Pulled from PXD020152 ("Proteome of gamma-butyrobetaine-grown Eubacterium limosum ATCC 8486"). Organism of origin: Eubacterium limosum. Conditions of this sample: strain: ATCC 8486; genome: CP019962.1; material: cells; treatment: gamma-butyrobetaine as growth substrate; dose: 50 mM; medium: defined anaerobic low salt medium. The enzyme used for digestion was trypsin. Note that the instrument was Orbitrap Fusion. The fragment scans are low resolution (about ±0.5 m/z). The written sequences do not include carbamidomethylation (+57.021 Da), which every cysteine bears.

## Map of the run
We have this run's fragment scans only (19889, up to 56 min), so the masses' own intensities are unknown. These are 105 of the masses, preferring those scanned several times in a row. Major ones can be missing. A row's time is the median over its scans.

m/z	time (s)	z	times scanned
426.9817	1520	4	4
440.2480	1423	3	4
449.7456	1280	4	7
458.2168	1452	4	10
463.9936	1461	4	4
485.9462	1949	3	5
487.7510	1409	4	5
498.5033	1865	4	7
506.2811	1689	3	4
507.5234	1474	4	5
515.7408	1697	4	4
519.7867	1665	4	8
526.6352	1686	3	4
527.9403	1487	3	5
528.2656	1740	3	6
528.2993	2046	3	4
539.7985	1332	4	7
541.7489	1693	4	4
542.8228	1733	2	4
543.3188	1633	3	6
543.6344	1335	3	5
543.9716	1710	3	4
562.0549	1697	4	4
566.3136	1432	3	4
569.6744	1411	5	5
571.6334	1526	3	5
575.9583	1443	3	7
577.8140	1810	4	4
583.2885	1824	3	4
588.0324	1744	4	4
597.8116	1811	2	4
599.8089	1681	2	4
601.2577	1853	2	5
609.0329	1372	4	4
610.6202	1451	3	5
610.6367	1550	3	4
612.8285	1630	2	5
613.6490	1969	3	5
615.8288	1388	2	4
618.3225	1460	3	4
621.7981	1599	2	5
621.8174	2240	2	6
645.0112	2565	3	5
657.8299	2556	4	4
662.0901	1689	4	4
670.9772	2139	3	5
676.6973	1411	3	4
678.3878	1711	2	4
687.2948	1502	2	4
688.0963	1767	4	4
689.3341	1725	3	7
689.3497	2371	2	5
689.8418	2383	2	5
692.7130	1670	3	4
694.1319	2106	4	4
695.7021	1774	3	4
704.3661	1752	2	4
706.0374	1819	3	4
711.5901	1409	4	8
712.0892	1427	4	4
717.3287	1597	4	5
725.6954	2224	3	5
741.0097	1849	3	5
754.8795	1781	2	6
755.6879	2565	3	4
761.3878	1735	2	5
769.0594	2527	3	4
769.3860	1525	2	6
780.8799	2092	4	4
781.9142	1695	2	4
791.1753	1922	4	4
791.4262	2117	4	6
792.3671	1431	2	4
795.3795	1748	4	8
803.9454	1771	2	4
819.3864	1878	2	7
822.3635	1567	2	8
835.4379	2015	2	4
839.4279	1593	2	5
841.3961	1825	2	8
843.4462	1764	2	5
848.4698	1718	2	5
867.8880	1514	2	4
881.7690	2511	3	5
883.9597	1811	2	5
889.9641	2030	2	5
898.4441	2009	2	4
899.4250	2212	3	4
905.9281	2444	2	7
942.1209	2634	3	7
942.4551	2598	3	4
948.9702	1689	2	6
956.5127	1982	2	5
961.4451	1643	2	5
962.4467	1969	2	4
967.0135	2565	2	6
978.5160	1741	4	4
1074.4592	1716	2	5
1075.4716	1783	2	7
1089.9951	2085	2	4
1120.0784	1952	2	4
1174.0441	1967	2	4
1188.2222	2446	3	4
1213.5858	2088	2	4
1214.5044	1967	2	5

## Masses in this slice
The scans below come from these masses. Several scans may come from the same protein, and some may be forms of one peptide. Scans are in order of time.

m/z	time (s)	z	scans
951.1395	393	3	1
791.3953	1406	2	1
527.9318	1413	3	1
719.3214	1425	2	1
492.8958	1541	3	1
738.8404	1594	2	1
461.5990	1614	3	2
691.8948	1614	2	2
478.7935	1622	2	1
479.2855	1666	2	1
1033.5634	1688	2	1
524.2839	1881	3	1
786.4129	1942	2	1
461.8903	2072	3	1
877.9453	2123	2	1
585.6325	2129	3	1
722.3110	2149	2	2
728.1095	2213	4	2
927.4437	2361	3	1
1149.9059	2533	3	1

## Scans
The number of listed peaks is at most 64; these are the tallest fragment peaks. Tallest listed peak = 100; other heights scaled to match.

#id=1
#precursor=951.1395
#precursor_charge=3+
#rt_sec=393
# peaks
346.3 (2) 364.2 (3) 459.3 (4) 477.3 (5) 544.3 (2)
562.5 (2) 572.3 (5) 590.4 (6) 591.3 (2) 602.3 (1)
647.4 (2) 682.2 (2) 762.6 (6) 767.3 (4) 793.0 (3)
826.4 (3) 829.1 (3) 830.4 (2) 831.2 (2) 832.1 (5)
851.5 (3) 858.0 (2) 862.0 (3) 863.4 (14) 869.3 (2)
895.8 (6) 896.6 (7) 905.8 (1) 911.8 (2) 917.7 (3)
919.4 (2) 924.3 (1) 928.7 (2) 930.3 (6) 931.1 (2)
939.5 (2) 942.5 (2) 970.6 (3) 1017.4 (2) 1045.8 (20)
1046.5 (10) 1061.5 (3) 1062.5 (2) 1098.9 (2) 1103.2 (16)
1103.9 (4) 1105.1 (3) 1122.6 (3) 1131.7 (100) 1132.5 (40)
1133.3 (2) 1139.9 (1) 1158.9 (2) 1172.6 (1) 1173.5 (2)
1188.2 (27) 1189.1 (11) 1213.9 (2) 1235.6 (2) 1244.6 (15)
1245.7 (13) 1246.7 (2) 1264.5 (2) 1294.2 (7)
Matched peaks: 767.3 y(14)^2 | 832.1 y(15)^2 +E | 895.8 y(16)^2 +Q | 1045.8 y(19)^2 +GEL | 1103.2 y(20)^2 +D | 1131.7 y(21)^2 +G | 1188.2 y(22)^2 +L | 1244.6 y(23)^2 +L | 1294.2 y(24)^2 +V | 863.4 y(24)^3 | 917.7 y(25)^3 +Y | 364.2 b(3) +TYV | 477.3 b(4) +L | 590.4 b(5) +L | 762.6 b(7) +GD | 459.3 b(4)-H2O | 591.3 b(5) 13C
Proposed sequence: TYVLLGDGELQEGLVWEAAMSAAHYK
Certainty: 0.90
Source protein: Transketolase (B2M23_06030, A0AAC9W1Y0)

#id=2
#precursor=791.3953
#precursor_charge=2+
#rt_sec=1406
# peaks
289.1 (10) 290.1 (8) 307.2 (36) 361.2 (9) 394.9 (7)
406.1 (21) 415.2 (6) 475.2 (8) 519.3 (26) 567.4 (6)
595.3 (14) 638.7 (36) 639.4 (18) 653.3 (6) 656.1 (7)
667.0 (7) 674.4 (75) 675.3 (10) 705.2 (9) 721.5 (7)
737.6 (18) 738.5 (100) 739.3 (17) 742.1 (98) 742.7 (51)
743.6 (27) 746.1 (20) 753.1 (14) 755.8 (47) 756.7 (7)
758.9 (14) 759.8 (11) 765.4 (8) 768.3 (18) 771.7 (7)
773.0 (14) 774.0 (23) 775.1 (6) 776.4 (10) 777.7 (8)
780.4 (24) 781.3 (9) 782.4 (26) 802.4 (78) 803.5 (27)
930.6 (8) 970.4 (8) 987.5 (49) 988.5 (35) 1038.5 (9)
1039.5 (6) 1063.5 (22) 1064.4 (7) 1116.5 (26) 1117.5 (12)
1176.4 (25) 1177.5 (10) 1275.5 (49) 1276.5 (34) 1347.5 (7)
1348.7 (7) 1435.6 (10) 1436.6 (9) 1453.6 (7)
Matched peaks: 307.2 y(2) +CK | 406.1 y(3) +V | 519.3 y(4) +L | 705.2 y(6) +SV | 802.4 y(7) +P | 930.6 y(8) +K | 987.5 y(9) +G | 1116.5 y(10) +E | 1347.5 y(12) +AC | 674.4 y(12)^2 | 755.8 y(13)^2 +Y | 595.3 b(5) | 780.4 b(7) +GK | 1063.5 b(10) +PSV | 1176.4 b(11) +L | 1275.5 b(12) +V | 1435.6 b(13) +C | 970.4 y(9)-NH3 | 638.7 y(11)^2 or b(12)^2 | 782.4 p-H2O^2 | 781.3 b(7) 13C | 803.5 y(7) 13C | 988.5 y(9) 13C | 1064.4 b(10) 13C | 1117.5 y(10) 13C | 1177.5 b(11) 13C | 1436.6 b(13) 13C
Proposed sequence: AYACEGKPSVLVCK
Certainty: 0.99
Source protein: Transketolase (B2M23_06030, A0AAC9W1Y0)

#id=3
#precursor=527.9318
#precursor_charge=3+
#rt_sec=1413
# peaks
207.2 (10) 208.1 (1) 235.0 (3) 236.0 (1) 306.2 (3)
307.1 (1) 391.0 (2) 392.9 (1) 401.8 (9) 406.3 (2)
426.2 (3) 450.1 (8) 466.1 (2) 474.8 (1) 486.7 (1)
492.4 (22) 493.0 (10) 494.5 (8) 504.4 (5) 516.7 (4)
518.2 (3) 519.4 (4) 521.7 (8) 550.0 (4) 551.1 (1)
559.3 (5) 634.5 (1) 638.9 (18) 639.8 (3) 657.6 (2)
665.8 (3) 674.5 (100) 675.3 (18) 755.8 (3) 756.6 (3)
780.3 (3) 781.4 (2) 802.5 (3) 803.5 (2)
The same neutral mass as scan 2, in a different charge state and at about the same time. The peaks in common include scan 2's b(7), y(4), y(7) and y(12)^2.
Matched peaks: 519.4 y(4) | 802.5 y(7) +PSV | 401.8 y(7)^2 | 494.5 y(9)^2 +GK | 674.5 y(12)^2 +ACE | 235.0 b(2) +AY | 306.2 b(3) +A | 780.3 b(7) | 207.2 a(2) | 803.5 y(7) 13C
Proposed sequence: AYACEGKPSVLVCK
Certainty: 0.99
Source protein: Transketolase (B2M23_06030, A0AAC9W1Y0)

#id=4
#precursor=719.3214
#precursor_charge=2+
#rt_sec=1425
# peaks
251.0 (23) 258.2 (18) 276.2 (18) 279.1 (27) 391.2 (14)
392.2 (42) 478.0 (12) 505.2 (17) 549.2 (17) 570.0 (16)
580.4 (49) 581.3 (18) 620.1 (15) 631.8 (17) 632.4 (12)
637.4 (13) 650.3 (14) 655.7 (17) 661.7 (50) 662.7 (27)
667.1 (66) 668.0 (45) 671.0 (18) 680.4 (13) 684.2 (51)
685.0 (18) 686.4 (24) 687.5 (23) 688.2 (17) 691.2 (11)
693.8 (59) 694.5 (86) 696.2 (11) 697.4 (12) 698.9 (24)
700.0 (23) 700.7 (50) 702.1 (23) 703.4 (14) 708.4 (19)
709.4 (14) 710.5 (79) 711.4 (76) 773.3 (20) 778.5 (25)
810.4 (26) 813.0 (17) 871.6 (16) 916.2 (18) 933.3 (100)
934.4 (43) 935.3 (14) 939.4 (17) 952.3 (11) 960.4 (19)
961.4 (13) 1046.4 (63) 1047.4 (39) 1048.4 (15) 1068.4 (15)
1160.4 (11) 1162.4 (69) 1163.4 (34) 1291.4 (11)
Matched peaks: 276.2 y(2) +EK | 391.2 y(3) +D | 549.2 y(5) +AS | 686.4 y(6) +H | 773.3 y(7) +S | 933.3 y(8) +C | 1046.4 y(9) +I | 580.4 y(10)^2 +L | 661.7 y(11)^2 +Y | 279.1 b(2) +DY | 392.2 b(3) +L | 505.2 b(4) +I | 960.4 b(8) | 1162.4 b(10) +SD | 1291.4 b(11) +E | 258.2 y(2)-H2O | 251.0 a(2) | 710.5 p-H2O^2 | 934.4 y(8) 13C | 961.4 b(8) 13C | 1163.4 b(10) 13C
Proposed sequence: DYLICSHASDEK
Certainty: 0.99
Source protein: Nicotinate-nucleotide--dimethylbenzimidazole phosphoribosyltransferase (cobT, A0AAC9QVE1)

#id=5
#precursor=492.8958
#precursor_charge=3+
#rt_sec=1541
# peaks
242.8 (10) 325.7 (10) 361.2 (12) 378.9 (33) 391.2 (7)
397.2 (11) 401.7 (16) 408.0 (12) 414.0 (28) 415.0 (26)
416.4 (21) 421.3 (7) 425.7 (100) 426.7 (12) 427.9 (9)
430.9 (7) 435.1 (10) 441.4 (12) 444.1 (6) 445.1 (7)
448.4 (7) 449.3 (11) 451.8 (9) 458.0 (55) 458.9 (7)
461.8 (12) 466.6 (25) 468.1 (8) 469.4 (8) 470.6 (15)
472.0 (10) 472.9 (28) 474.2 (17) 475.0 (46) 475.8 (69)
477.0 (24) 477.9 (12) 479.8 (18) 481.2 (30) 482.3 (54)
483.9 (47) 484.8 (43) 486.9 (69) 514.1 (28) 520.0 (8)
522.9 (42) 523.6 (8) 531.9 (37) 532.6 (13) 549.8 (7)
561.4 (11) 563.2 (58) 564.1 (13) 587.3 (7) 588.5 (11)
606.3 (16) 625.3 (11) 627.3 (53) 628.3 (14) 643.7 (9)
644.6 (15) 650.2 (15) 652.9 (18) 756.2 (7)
Matched peaks: 391.2 y(3) +DEK | 563.2 y(5) +GD | 650.2 y(6) +S | 325.7 y(6)^2 | 361.2 y(7)^2 +A | 425.7 y(8)^2 +E | 482.3 y(9)^2 +I | 531.9 y(10)^2 +V | 588.5 y(11)^2 +I | 652.9 y(12)^2 +E | 514.1 b(5) | 627.3 b(6) +I | 756.2 b(7) +E | 378.9 b(7)^2 | 458.0 b(9)^2 +AS | 486.9 p-H2O^3 | 564.1 y(5) 13C | 628.3 b(6) 13C
Proposed sequence: GDEIVIEASGDDEK
Certainty: 0.99
Source protein: HPr family phosphocarrier protein (B2M23_14840, A0A1H0I492)

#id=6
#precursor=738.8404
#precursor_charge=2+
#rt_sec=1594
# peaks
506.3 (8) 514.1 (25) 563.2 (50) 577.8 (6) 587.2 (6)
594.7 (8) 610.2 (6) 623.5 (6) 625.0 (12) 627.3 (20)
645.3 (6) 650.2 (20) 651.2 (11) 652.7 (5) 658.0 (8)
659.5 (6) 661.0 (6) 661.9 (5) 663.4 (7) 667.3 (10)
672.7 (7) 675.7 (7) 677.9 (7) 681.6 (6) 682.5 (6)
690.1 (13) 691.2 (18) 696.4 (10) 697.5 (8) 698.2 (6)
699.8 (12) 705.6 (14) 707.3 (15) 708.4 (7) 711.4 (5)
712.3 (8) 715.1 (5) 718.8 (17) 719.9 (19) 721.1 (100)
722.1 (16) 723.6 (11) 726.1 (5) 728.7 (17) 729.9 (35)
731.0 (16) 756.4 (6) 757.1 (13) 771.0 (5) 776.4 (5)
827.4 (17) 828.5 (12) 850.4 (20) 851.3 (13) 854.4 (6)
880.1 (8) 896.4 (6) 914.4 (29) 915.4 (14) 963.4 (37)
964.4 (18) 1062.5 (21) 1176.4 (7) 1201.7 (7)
The same neutral mass as scan 5, in a different charge state. The peaks in common include that scan's b(5), b(6), b(7), y(5), y(6) and y(12)^2.
Matched peaks: 506.3 y(4) | 563.2 y(5) +G | 650.2 y(6) +S | 721.1 y(7) +A | 850.4 y(8) +E | 963.4 y(9) +I | 1062.5 y(10) +V | 652.7 y(12)^2 +EI | 514.1 b(5) | 627.3 b(6) +I | 756.4 b(7) +E | 827.4 b(8) +A | 914.4 b(9) +S | 896.4 b(9)-H2O | 729.9 p-H2O^2 | 651.2 y(6) 13C | 722.1 y(7) 13C | 851.3 y(8) 13C | 915.4 b(9) 13C | 964.4 y(9) 13C
Proposed sequence: GDEIVIEASGDDEK
Certainty: 0.99
Source protein: HPr family phosphocarrier protein (B2M23_14840, A0A1H0I492)

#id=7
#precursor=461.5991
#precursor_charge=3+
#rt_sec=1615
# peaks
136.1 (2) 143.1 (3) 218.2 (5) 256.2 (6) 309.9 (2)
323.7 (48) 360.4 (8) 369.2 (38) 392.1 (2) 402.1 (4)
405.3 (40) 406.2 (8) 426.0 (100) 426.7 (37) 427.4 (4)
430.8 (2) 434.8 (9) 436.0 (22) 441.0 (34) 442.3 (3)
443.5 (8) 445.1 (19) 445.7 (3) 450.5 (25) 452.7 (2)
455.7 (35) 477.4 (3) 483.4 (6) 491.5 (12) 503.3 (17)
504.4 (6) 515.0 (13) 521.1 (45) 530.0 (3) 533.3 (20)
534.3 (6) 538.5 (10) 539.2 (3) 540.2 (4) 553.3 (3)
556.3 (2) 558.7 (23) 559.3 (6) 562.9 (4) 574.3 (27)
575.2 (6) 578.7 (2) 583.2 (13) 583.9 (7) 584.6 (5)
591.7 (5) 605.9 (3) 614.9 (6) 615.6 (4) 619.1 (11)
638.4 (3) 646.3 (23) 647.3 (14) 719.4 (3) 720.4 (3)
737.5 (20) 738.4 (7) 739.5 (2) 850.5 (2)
Matched peaks: 503.3 y(5) | 574.3 y(6) +A | 737.5 y(7) +Y | 369.2 y(7)^2 | 850.5 y(8) +L | 426.0 y(8)^2 | 559.3 y(11)^2 +APV | 533.3 b(6) | 646.3 b(7) +L | 323.7 b(7)^2 | 405.3 b(8)^2 +Y | 441.0 b(9)^2 +A | 491.5 b(10)^2 +T | 583.2 b(12)^2 +LA | 619.1 b(13)^2 +A | 556.3 y(6)-H2O | 719.4 y(7)-H2O | 455.7 p-H2O^3 | 136.1 imm Y | 504.4 y(5) 13C | 534.3 b(6) 13C | 575.2 y(6) 13C | 738.4 y(7) 13C
Proposed sequence: GHAAPVLYATLAAK
Certainty: 0.99
Source protein: Transketolase (B2M23_06030, A0AAC9W1Y0)

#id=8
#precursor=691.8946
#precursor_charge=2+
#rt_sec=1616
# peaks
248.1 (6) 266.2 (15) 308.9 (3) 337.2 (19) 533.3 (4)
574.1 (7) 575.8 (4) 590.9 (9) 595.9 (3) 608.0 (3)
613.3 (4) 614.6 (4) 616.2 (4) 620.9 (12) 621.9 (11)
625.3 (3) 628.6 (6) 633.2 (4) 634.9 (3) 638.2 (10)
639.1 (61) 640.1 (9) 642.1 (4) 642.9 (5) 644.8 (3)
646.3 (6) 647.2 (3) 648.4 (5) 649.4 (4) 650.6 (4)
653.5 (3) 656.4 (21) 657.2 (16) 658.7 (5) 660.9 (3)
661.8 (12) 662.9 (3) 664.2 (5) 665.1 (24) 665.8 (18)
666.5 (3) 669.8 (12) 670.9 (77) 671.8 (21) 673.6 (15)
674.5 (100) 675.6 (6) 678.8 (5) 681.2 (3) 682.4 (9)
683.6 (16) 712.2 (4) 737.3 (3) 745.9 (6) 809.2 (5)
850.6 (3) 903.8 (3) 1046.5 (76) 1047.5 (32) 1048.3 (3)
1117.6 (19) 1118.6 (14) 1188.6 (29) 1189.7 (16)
Same neutral mass as scan 7, in a different charge state and at about the same time. Recurring here: scan 7's b(6), b(7), y(7) and y(8).
Matched peaks: 737.3 y(7) | 850.6 y(8) +L | 1046.5 y(10) +PV | 1117.6 y(11) +A | 1188.6 y(12) +A | 266.2 b(3) +GHA | 337.2 b(4) +A | 533.3 b(6) +PV | 646.3 b(7) +L | 248.1 b(3)-H2O | 647.2 b(7) 13C | 1047.5 y(10) 13C | 1118.6 y(11) 13C | 1189.7 y(12) 13C
Proposed sequence: GHAAPVLYATLAAK
Certainty: 0.99
Source protein: Transketolase (B2M23_06030, A0AAC9W1Y0)

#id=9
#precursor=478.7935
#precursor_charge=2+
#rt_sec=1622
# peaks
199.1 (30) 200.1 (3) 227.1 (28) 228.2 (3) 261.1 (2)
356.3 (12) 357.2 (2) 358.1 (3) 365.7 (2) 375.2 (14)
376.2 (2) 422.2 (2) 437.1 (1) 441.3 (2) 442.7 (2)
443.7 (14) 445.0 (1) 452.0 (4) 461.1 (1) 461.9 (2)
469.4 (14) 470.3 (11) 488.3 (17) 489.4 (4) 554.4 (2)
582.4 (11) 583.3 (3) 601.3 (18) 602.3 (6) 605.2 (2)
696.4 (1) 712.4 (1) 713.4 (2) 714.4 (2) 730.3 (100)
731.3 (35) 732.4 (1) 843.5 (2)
Matched peaks: 261.1 y(2) +NK | 375.2 y(3) +N | 488.3 y(4) +I | 601.3 y(5) +L | 730.3 y(6) +E | 365.7 y(6)^2 | 227.1 b(2) +LI | 356.3 b(3) +E | 469.4 b(4) +L | 582.4 b(5) +I | 696.4 b(6) +N | 358.1 y(3)-NH3 | 199.1 a(2) | 376.2 y(3) 13C | 489.4 y(4) 13C | 583.3 b(5) 13C | 602.3 y(5) 13C | 731.3 y(6) 13C
Proposed sequence: LIELINNK
Certainty: 0.99
Source protein: HPr family phosphocarrier protein (B2M23_14840, A0A1H0I492)

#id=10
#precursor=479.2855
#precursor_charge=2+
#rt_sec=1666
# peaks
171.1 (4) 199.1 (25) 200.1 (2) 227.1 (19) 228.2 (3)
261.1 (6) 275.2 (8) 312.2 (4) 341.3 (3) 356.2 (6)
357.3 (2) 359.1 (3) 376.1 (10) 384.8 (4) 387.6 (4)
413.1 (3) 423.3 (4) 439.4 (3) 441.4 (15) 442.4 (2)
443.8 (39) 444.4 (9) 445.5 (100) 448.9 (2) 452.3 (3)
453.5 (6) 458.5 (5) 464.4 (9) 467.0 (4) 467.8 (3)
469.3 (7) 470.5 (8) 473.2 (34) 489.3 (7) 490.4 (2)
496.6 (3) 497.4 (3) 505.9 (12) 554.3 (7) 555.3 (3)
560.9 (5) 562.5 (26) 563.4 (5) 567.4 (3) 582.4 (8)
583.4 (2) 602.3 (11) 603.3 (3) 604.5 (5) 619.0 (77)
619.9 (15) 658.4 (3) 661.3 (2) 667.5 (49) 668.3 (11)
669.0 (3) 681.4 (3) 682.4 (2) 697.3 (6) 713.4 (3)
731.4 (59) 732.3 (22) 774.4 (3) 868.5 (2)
Compared with scan 9, the neutral mass is about 0.98 Da heavier. The peaks in common include scan 9's b(2), b(3), b(4), b(5) and y(2).
Matched peaks: 261.1 y(2) +NK | 376.1 y(3) +N[Deamidated] | 489.3 y(4) +I | 602.3 y(5) +L | 731.4 y(6) +E | 227.1 b(2) +LI | 356.2 b(3) +E | 469.3 b(4) +L | 582.4 b(5) +I | 697.3 b(6) +N[Deamidated] | 359.1 y(3)-NH3 | 713.4 y(6)-H2O | 199.1 a(2) | 554.3 a(5) | 470.5 p-H2O^2 | 357.3 b(3) 13C | 490.4 y(4) 13C | 583.4 b(5) 13C | 603.3 y(5) 13C | 732.3 y(6) 13C
Proposed sequence: LIELIN[Deamidated]NK
Certainty: 0.95
Source protein: HPr family phosphocarrier protein (B2M23_14840, A0A1H0I492)

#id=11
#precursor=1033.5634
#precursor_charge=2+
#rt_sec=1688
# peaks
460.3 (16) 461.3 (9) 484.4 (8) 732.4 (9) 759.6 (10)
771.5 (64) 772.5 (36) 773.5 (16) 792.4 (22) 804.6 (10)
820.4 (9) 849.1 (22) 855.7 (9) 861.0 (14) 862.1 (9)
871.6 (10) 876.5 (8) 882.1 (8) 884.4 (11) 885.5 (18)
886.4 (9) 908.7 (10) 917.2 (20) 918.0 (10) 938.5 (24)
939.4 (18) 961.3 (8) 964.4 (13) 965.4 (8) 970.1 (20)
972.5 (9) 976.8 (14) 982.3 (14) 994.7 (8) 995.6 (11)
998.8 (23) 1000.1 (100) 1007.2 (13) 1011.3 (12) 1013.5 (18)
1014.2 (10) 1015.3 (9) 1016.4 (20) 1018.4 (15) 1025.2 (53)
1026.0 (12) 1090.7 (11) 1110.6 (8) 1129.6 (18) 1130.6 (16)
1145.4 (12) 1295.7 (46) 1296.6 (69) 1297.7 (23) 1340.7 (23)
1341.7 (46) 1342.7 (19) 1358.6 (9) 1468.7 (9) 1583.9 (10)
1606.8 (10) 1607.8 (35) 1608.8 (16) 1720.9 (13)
Matched peaks: 460.3 y(4) | 771.5 y(7) +PVD | 886.4 y(8) +D | 1340.7 y(12) | 1468.7 y(13) +K | 938.5 b(9) | 1295.7 b(12) +KND | 1606.8 b(15) +PVD | 917.2 b(17)^2 +IL | 1110.6 y(10)-H2O | 772.5 y(7) 13C | 939.4 b(9) 13C
Proposed sequence: DAIALNKPDKNDPVDILSK
Certainty: 0.99
Source protein: Nicotinate-nucleotide--dimethylbenzimidazole phosphoribosyltransferase (cobT, A0AAC9QVE1)

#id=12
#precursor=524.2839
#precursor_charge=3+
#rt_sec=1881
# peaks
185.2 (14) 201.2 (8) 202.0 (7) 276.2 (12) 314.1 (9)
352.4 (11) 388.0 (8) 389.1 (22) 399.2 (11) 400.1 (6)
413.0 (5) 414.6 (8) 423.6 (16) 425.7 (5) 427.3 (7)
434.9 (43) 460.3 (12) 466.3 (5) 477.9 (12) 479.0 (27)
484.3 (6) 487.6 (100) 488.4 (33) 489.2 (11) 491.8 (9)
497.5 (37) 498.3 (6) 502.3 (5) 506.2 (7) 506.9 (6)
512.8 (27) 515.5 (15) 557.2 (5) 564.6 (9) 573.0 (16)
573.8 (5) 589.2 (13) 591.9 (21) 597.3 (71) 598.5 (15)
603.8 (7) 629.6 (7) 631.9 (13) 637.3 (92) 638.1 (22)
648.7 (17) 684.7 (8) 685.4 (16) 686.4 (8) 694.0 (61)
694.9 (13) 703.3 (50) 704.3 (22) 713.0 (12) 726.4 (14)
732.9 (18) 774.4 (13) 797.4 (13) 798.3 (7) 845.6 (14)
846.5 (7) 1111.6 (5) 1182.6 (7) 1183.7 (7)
Matched peaks: 276.2 y(2) +EK | 389.1 y(3) +I | 460.3 y(4) +A | 589.2 y(5) +E | 703.3 y(6) +N | 352.4 y(6)^2 | 774.4 y(7) +A | 388.0 y(7)^2 | 845.6 y(8) +A | 423.6 y(8)^2 | 487.6 y(9)^2 +E | 573.0 y(11)^2 +GI | 629.6 y(12)^2 +I | 694.0 y(13)^2 +E | 185.2 b(2) +AL | 314.1 b(3) +E | 427.3 b(4) +I | 484.3 b(5) +G | 597.3 b(6) +I | 726.4 b(7) +E | 797.4 b(8) +A | 434.9 b(9)^2 +A | 491.8 b(10)^2 +N | 1111.6 b(11) +E | 1182.6 b(12) +A | 591.9 b(12)^2 | 648.7 b(13)^2 +I | 713.0 b(14)^2 +E | 466.3 b(5)-H2O | 425.7 b(9)-H2O^2 | 399.2 b(8)^2 or a(4) | 704.3 y(6) 13C | 798.3 b(8) 13C | 846.5 y(8) 13C
Proposed sequence: ALEIGIEAANEAIEK
Certainty: 0.99
Source protein: Nicotinate-nucleotide--dimethylbenzimidazole phosphoribosyltransferase (cobT, A0AAC9QVE1)

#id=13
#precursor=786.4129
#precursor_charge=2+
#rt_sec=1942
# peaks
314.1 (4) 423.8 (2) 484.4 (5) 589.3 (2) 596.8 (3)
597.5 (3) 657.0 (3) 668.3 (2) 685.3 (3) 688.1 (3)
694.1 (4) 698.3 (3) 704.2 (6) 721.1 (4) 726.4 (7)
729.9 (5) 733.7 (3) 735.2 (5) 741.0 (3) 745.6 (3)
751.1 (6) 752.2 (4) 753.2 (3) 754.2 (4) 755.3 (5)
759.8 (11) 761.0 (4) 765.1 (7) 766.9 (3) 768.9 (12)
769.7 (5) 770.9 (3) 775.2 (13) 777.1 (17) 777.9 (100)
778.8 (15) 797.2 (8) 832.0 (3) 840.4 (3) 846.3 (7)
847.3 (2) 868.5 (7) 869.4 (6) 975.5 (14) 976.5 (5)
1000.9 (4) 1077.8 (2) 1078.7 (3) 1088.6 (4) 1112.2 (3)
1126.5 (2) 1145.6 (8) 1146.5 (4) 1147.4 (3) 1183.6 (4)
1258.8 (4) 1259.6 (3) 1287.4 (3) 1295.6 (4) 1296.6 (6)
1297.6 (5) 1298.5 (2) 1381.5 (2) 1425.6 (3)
Relative to scan 12, the neutral mass is about 0.98 Da heavier. Shared peaks include that scan's b(3), b(6), b(7) and y(5).
Matched peaks: 589.3 y(5) | 704.2 y(6) +N[Deamidated] | 775.2 y(7) +A | 846.3 y(8) +A | 975.5 y(9) +E | 1088.6 y(10) +I | 1145.6 y(11) +G | 314.1 b(3) +ALE | 597.5 b(6) +IGI | 726.4 b(7) +E | 868.5 b(9) +AA | 1183.6 b(12) +N[Deamidated]EA | 1296.6 b(13) +I | 1425.6 b(14) +E | 777.1 p-H2O^2 | 847.3 y(8) 13C | 976.5 y(9) 13C | 1146.5 y(11) 13C | 1297.6 b(13) 13C
Proposed sequence: ALEIGIEAAN[Deamidated]EAIEK
Certainty: 0.98
Source protein: Nicotinate-nucleotide--dimethylbenzimidazole phosphoribosyltransferase (cobT, A0AAC9QVE1)

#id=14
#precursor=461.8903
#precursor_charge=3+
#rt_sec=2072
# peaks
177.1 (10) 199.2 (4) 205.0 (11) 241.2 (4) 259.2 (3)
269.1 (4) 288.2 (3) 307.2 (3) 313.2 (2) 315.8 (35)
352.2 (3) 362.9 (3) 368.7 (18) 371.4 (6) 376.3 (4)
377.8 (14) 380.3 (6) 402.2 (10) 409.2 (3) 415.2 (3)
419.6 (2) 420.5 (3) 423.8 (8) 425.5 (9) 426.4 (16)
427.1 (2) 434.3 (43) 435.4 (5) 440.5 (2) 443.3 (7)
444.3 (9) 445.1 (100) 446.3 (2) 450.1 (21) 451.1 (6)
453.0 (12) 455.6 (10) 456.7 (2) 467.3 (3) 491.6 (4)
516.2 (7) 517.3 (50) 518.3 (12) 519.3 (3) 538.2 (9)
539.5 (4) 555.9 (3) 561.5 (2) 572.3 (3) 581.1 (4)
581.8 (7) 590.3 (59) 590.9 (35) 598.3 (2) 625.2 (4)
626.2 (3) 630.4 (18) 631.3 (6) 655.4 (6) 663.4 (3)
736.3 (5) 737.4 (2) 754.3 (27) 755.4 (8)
Matched peaks: 288.2 y(2) +LR | 402.2 y(3) +N | 517.3 y(4) +D | 630.4 y(5) +L | 315.8 y(5)^2 | 380.3 y(6)^2 +E | 423.8 y(7)^2 +S | 590.3 y(10)^2 +FDA | 205.0 b(2) +GF | 352.2 b(3) +F | 467.3 b(4) +D | 538.2 b(5) +A | 625.2 b(6) +S | 754.3 b(7) +E | 377.8 b(7)^2 | 434.3 b(8)^2 +L | 368.7 b(7)-H2O^2 | 177.1 a(2) | 518.3 y(4) 13C | 631.3 y(5) 13C | 755.4 b(7) 13C
Proposed sequence: GFFDASELDNLR
Certainty: 0.99
Source protein: Transketolase (B2M23_06030, A0AAC9W1Y0)

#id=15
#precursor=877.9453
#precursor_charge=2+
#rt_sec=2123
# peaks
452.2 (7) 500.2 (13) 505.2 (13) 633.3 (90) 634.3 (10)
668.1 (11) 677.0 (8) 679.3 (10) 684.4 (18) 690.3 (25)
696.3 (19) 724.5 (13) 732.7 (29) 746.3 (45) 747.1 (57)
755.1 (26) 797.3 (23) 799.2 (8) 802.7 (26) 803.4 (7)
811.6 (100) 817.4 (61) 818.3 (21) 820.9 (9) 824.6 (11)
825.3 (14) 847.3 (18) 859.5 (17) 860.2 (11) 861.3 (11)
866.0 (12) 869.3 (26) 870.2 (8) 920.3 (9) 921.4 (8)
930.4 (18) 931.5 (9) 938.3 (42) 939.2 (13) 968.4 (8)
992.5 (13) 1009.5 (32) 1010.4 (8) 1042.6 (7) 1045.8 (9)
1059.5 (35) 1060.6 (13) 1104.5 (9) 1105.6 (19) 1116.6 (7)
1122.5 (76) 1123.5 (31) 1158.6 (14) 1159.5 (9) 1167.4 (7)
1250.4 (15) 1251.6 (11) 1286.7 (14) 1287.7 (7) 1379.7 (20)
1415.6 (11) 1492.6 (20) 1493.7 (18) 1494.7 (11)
Matched peaks: 505.2 y(4) | 633.3 y(5) +K | 746.3 y(6) +L | 817.4 y(7) +A | 930.4 y(8) +I | 1059.5 y(9) +E | 1158.6 y(10) +V | 1286.7 y(11) +Q | 1415.6 y(12) +E | 696.3 b(7) | 825.3 b(8) +E | 938.3 b(9) +I | 1009.5 b(10) +A | 1122.5 b(11) +L | 1379.7 b(13) +KE | 690.3 b(13)^2 | 1492.6 b(14) +L | 747.1 b(14)^2 | 811.6 b(15)^2 +E | 1042.6 y(9)-NH3 | 452.2 b(5)-NH3 | 679.3 b(7)-NH3 | 920.3 b(9)-H2O | 992.5 b(10)-NH3 | 1104.5 b(11)-H2O | 797.3 a(8) | 634.3 y(5) 13C | 818.3 y(7) 13C | 931.5 y(8) 13C | 939.2 b(9) 13C | 1010.4 b(10) 13C | 1060.6 y(9) 13C | 1123.5 b(11) 13C | 1159.5 y(10) 13C | 1287.7 y(11) 13C | 1493.7 b(14) 13C
Proposed sequence: GPNAEQVEIALKELED
Certainty: 0.99
Source protein: Transketolase (B2M23_06030, A0AAC9W1Y0)

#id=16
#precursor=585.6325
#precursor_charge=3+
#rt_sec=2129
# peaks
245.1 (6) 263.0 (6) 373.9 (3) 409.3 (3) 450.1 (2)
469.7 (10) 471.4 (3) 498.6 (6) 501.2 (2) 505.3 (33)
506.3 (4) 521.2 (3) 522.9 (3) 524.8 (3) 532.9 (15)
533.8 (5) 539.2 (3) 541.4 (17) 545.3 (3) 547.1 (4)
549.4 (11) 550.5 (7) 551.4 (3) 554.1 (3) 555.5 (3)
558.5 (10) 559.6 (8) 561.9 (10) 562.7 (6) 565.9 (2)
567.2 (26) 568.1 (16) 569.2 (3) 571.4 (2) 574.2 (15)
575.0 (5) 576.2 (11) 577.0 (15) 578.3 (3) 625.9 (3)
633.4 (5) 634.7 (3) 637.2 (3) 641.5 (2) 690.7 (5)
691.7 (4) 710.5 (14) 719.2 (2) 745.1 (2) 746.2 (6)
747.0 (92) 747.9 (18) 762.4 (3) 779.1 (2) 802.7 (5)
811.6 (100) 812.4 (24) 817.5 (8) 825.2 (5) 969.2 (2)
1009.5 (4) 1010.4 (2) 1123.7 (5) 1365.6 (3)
The same neutral mass as scan 15, at another charge and at about the same time. The peaks in common include that scan's b(10), b(13)^2, b(14)^2, b(15)^2, y(4), y(5) and y(7).
Matched peaks: 263.0 y(2) +ED | 505.3 y(4) +EL | 633.4 y(5) +K | 373.9 y(6)^2 +L | 817.5 y(7) +A | 409.3 y(7)^2 | 469.7 b(9)^2 | 1009.5 b(10) +A | 561.9 b(11)^2 +L | 625.9 b(12)^2 +K | 690.7 b(13)^2 +E | 747.0 b(14)^2 +L | 811.6 b(15)^2 +E | 245.1 y(2)-H2O | 506.3 y(4) 13C | 1010.4 b(10) 13C
Proposed sequence: GPNAEQVEIALKELED
Certainty: 0.95
Source protein: Transketolase (B2M23_06030, A0AAC9W1Y0)

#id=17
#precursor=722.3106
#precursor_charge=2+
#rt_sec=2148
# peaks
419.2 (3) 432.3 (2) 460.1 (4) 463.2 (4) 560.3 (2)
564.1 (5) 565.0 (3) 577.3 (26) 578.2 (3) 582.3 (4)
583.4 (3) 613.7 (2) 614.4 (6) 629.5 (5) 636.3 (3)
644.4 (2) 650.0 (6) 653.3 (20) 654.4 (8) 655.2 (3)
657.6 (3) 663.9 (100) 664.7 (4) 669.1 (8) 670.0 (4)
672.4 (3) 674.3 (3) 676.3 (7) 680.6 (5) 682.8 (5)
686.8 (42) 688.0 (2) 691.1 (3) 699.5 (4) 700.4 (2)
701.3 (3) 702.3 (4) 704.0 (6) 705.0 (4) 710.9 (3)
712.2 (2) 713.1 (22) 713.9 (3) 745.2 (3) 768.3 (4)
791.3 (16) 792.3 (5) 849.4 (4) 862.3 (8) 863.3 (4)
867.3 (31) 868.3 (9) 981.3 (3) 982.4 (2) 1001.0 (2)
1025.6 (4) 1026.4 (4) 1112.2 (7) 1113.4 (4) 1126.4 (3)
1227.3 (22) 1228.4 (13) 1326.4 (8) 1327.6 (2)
Matched peaks: 463.2 y(4) | 577.3 y(5) +N | 676.3 y(6) +V | 791.3 y(7) +D | 862.3 y(8) +A | 1126.4 y(10) +TY | 419.2 b(4) | 582.3 b(5) +Y | 653.3 b(6) +A | 768.3 b(7) +D | 867.3 b(8) +V | 981.3 b(9) +N | 1112.2 b(10) +M | 1227.3 b(11) +D | 1326.4 b(12) +V | 560.3 y(5)-NH3 | 564.1 b(5)-H2O | 849.4 b(8)-H2O | 713.1 p-H2O^2 | 578.2 y(5) 13C | 654.4 b(6) 13C | 792.3 y(7) 13C | 863.3 y(8) 13C | 868.3 b(8) 13C | 982.4 b(9) 13C | 1113.4 b(10) 13C | 1228.4 b(11) 13C
Proposed sequence: DMATYADVNMDVV
Certainty: 0.99
Source protein: Nicotinate-nucleotide--dimethylbenzimidazole phosphoribosyltransferase (cobT, A0AAC9QVE1)

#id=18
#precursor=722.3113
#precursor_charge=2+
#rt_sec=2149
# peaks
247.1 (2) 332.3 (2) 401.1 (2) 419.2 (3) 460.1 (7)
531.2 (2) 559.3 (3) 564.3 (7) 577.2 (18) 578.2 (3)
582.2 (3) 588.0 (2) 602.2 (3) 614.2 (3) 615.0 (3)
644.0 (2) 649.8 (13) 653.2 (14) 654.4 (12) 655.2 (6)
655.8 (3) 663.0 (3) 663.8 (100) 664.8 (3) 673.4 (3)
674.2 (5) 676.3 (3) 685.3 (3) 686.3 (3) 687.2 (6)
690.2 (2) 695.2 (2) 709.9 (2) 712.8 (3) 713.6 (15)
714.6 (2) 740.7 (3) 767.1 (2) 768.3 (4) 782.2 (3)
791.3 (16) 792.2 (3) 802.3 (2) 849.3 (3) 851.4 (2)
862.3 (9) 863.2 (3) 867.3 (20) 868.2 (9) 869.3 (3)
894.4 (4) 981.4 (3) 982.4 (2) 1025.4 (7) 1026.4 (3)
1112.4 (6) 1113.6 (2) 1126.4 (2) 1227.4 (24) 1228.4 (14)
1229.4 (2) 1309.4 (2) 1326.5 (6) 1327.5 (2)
The same precursor as scan 17 and at about the same time. Shared peaks include that scan's b(9), b(10), b(11), b(12), y(5), y(6), y(7) and y(8).
Matched peaks: 577.2 y(5) | 676.3 y(6) +V | 791.3 y(7) +D | 862.3 y(8) +A | 1025.4 y(9) +Y | 247.1 b(2) +DM | 419.2 b(4) +AT | 582.2 b(5) +Y | 653.2 b(6) +A | 768.3 b(7) +D | 867.3 b(8) +V | 981.4 b(9) +N | 1112.4 b(10) +M | 1227.4 b(11) +D | 1326.5 b(12) +V | 559.3 y(5)-H2O | 401.1 b(4)-H2O | 564.3 b(5)-H2O | 849.3 b(8)-H2O | 713.6 p-H2O^2 | 578.2 y(5) 13C | 792.2 y(7) 13C | 863.2 y(8) 13C | 868.2 b(8) 13C | 982.4 b(9) 13C | 1026.4 y(9) 13C | 1113.6 b(10) 13C | 1228.4 b(11) 13C | 1327.5 b(12) 13C
Proposed sequence: DMATYADVNMDVV
Certainty: 0.99
Source protein: Nicotinate-nucleotide--dimethylbenzimidazole phosphoribosyltransferase (cobT, A0AAC9QVE1)

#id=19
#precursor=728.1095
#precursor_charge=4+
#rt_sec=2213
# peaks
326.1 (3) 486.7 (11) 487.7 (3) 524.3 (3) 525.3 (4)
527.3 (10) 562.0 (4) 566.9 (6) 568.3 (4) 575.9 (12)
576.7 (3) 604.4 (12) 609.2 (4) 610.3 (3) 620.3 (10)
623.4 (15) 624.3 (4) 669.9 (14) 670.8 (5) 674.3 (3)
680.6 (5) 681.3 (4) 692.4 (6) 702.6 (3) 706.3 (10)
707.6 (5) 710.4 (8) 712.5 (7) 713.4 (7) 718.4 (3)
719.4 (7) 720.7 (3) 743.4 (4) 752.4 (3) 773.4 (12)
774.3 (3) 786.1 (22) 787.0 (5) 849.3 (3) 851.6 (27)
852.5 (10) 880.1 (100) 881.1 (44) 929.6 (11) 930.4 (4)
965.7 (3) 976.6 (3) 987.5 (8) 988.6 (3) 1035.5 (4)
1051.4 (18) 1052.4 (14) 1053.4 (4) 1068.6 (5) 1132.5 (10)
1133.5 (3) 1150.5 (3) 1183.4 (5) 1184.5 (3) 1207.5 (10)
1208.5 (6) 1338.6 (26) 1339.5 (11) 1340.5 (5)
Matched peaks: 849.3 y(7) | 1035.5 y(9) +AD | 1132.5 y(10) +P | 623.4 y(11)^2 +L | 486.7 y(13)^3 +PD | 786.1 y(14)^2 +I | 851.6 y(15)^2 +M | 880.1 y(16)^2 +G | 929.6 y(17)^2 +V | 620.3 y(17)^3 | 1068.6 y(19)^2 +YD | 527.3 b(6) | 674.3 b(7) +F | 773.4 b(8) +V | 1051.4 b(10) +YD | 1150.5 b(11) +V | 575.9 b(11)^2 | 1207.5 b(12) +G | 604.4 b(12)^2 | 1338.6 b(13) +M | 669.9 b(13)^2 | 774.3 b(8) 13C | 1052.4 b(10) 13C | 1133.5 y(10) 13C | 1208.5 b(12) 13C | 1339.5 b(13) 13C
Proposed sequence: LAGADVFVYDVGMIPDLPADCEAVDKK picked at isotope +1
Certainty: 0.98
Source protein: Nicotinate-nucleotide--dimethylbenzimidazole phosphoribosyltransferase (cobT, A0AAC9QVE1)

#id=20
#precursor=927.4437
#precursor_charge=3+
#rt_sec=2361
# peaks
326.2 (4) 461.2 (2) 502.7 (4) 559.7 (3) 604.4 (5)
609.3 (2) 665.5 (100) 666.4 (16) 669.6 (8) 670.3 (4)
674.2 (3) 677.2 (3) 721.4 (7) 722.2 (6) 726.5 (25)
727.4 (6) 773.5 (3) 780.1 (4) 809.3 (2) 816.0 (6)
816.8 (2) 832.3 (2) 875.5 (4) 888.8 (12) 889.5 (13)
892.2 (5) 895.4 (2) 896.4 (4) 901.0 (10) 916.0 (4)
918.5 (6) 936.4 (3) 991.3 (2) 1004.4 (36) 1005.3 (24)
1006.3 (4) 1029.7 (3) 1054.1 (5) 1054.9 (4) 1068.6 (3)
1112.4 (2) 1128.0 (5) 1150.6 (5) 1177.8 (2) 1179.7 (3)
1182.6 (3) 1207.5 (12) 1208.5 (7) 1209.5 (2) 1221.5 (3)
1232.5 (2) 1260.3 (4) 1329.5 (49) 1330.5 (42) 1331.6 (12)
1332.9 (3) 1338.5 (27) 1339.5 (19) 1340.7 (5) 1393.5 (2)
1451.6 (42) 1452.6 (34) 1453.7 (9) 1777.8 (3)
Matched peaks: 1004.4 y(9) | 502.7 y(9)^2 | 1232.5 y(11) +DL | 1329.5 y(12) +P | 665.5 y(12)^2 | 816.0 y(15)^2 +GMI | 1054.1 y(19)^2 | 1128.0 y(20)^2 +F | 674.2 b(7) | 773.5 b(8) +V | 936.4 b(9) +Y | 1150.6 b(11) +DV | 1207.5 b(12) +G | 1338.5 b(13) +M | 669.6 b(13)^2 | 1451.6 b(14) +I | 726.5 b(14)^2 | 832.3 b(16)^2 +PD | 888.8 b(17)^2 +L | 918.5 b(9)-H2O | 1005.3 y(9) 13C | 1208.5 b(12) 13C | 1330.5 y(12) 13C | 1339.5 b(13) 13C | 1452.6 b(14) 13C
Proposed sequence: LAGADVFVYDVGMIPDLPADCEAVDK
Certainty: 0.90
Source protein: Nicotinate-nucleotide--dimethylbenzimidazole phosphoribosyltransferase (cobT, A0AAC9QVE1)

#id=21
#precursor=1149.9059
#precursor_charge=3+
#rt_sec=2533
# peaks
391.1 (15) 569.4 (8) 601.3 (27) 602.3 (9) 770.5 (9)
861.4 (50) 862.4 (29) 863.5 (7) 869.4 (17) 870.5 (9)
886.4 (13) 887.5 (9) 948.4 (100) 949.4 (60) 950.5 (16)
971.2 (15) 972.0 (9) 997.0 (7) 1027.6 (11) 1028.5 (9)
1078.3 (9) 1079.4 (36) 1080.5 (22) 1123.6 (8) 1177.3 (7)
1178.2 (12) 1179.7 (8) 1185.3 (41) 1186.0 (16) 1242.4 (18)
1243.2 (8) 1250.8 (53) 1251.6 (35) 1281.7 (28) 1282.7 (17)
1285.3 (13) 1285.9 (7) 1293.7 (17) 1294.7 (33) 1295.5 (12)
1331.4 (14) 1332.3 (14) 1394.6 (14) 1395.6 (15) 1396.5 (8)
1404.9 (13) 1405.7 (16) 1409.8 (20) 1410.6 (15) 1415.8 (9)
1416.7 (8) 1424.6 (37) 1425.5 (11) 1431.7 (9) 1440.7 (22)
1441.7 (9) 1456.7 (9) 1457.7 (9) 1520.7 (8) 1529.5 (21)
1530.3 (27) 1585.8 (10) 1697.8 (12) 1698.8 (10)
Matched peaks: 391.1 y(3) +DEK | 601.3 y(5) +PI | 861.4 y(7) +PY | 948.4 y(8) +S | 1079.4 y(9) +M | 1394.6 y(12) +TDV | 1281.7 y(23)^2 | 1331.4 y(24)^2 +V | 1404.9 y(25)^2 +F | 569.4 b(5) | 886.4 b(8) +AFV | 1456.7 b(13) | 1697.8 b(15) +QI | 971.2 b(18)^2 +DGA | 1027.6 b(19)^2 +I | 1078.3 b(20)^2 +T | 1185.3 b(22)^2 +DV | 1250.8 b(23)^2 +M | 1424.6 b(26)^2 +SPY | 1529.5 b(28)^2 +PI | 1395.6 y(25)-H2O^2 | 770.5 b(7)-NH3 | 869.4 b(8)-NH3 | 1285.3 b(24)-H2O^2 | 602.3 y(5) 13C | 862.4 y(7) 13C | 870.5 b(8)-NH3 13C | 887.5 b(8) 13C | 949.4 y(8) 13C | 1080.5 y(9) 13C | 1457.7 b(13) 13C | 1698.8 b(15) 13C
Proposed sequence: LDNLIAFVDNNNLQIDGAITDVMSPYPIDEK
Certainty: 0.90
Source protein: Transketolase (B2M23_06030, A0AAC9W1Y0)

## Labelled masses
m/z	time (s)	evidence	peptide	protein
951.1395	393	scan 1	TYVLLGDGELQEGLVWEAAMSAAHYK	Transketolase (A0AAC9W1Y0)
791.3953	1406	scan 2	AYACEGKPSVLVCK	Transketolase (A0AAC9W1Y0)
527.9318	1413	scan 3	AYACEGKPSVLVCK	Transketolase (A0AAC9W1Y0)
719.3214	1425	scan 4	DYLICSHASDEK	cobT
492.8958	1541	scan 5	GDEIVIEASGDDEK	HPr family phosphocarrier protein (A0A1H0I492)
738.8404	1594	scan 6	GDEIVIEASGDDEK	HPr family phosphocarrier protein (A0A1H0I492)
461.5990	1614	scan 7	GHAAPVLYATLAAK	Transketolase (A0AAC9W1Y0)
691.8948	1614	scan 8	GHAAPVLYATLAAK	Transketolase (A0AAC9W1Y0)
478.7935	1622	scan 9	LIELINNK	HPr family phosphocarrier protein (A0A1H0I492)
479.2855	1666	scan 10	LIELIN[Deamidated]NK	HPr family phosphocarrier protein (A0A1H0I492)
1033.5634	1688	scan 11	DAIALNKPDKNDPVDILSK	cobT
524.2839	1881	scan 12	ALEIGIEAANEAIEK	cobT
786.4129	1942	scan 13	ALEIGIEAAN[Deamidated]EAIEK	cobT
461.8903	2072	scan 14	GFFDASELDNLR	Transketolase (A0AAC9W1Y0)
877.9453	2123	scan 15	GPNAEQVEIALKELED	Transketolase (A0AAC9W1Y0)
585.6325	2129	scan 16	GPNAEQVEIALKELED	Transketolase (A0AAC9W1Y0)
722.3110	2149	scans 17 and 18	DMATYADVNMDVV	cobT
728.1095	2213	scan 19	LAGADVFVYDVGMIPDLPADCEAVDKK picked at isotope +1	cobT
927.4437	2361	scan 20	LAGADVFVYDVGMIPDLPADCEAVDK	cobT
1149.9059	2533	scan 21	LDNLIAFVDNNNLQIDGAITDVMSPYPIDEK	Transketolase (A0AAC9W1Y0)

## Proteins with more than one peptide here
- Scans 1, 2, 3, 7, 8, 14, 15, 16 and 21: 6 peptides of Transketolase (B2M23_06030, A0AAC9W1Y0). These scans cover residues 65-90, 138-194, 221-234 and 254-269 of its 269 residues.
- Scans 4, 11, 12, 13, 17, 18, 19 and 20: 6 peptides of Nicotinate-nucleotide--dimethylbenzimidazole phosphoribosyltransferase (cobT, A0AAC9QVE1). These scans cover residues 104-130, 152-166, 220-238, 284-295 and 338-350 of its 350 residues.
- Scans 5, 6, 9 and 10: 2 peptides of HPr family phosphocarrier protein (B2M23_14840, A0A1H0I492). These scans cover residues 58-71 and 77-84 of its 91 residues.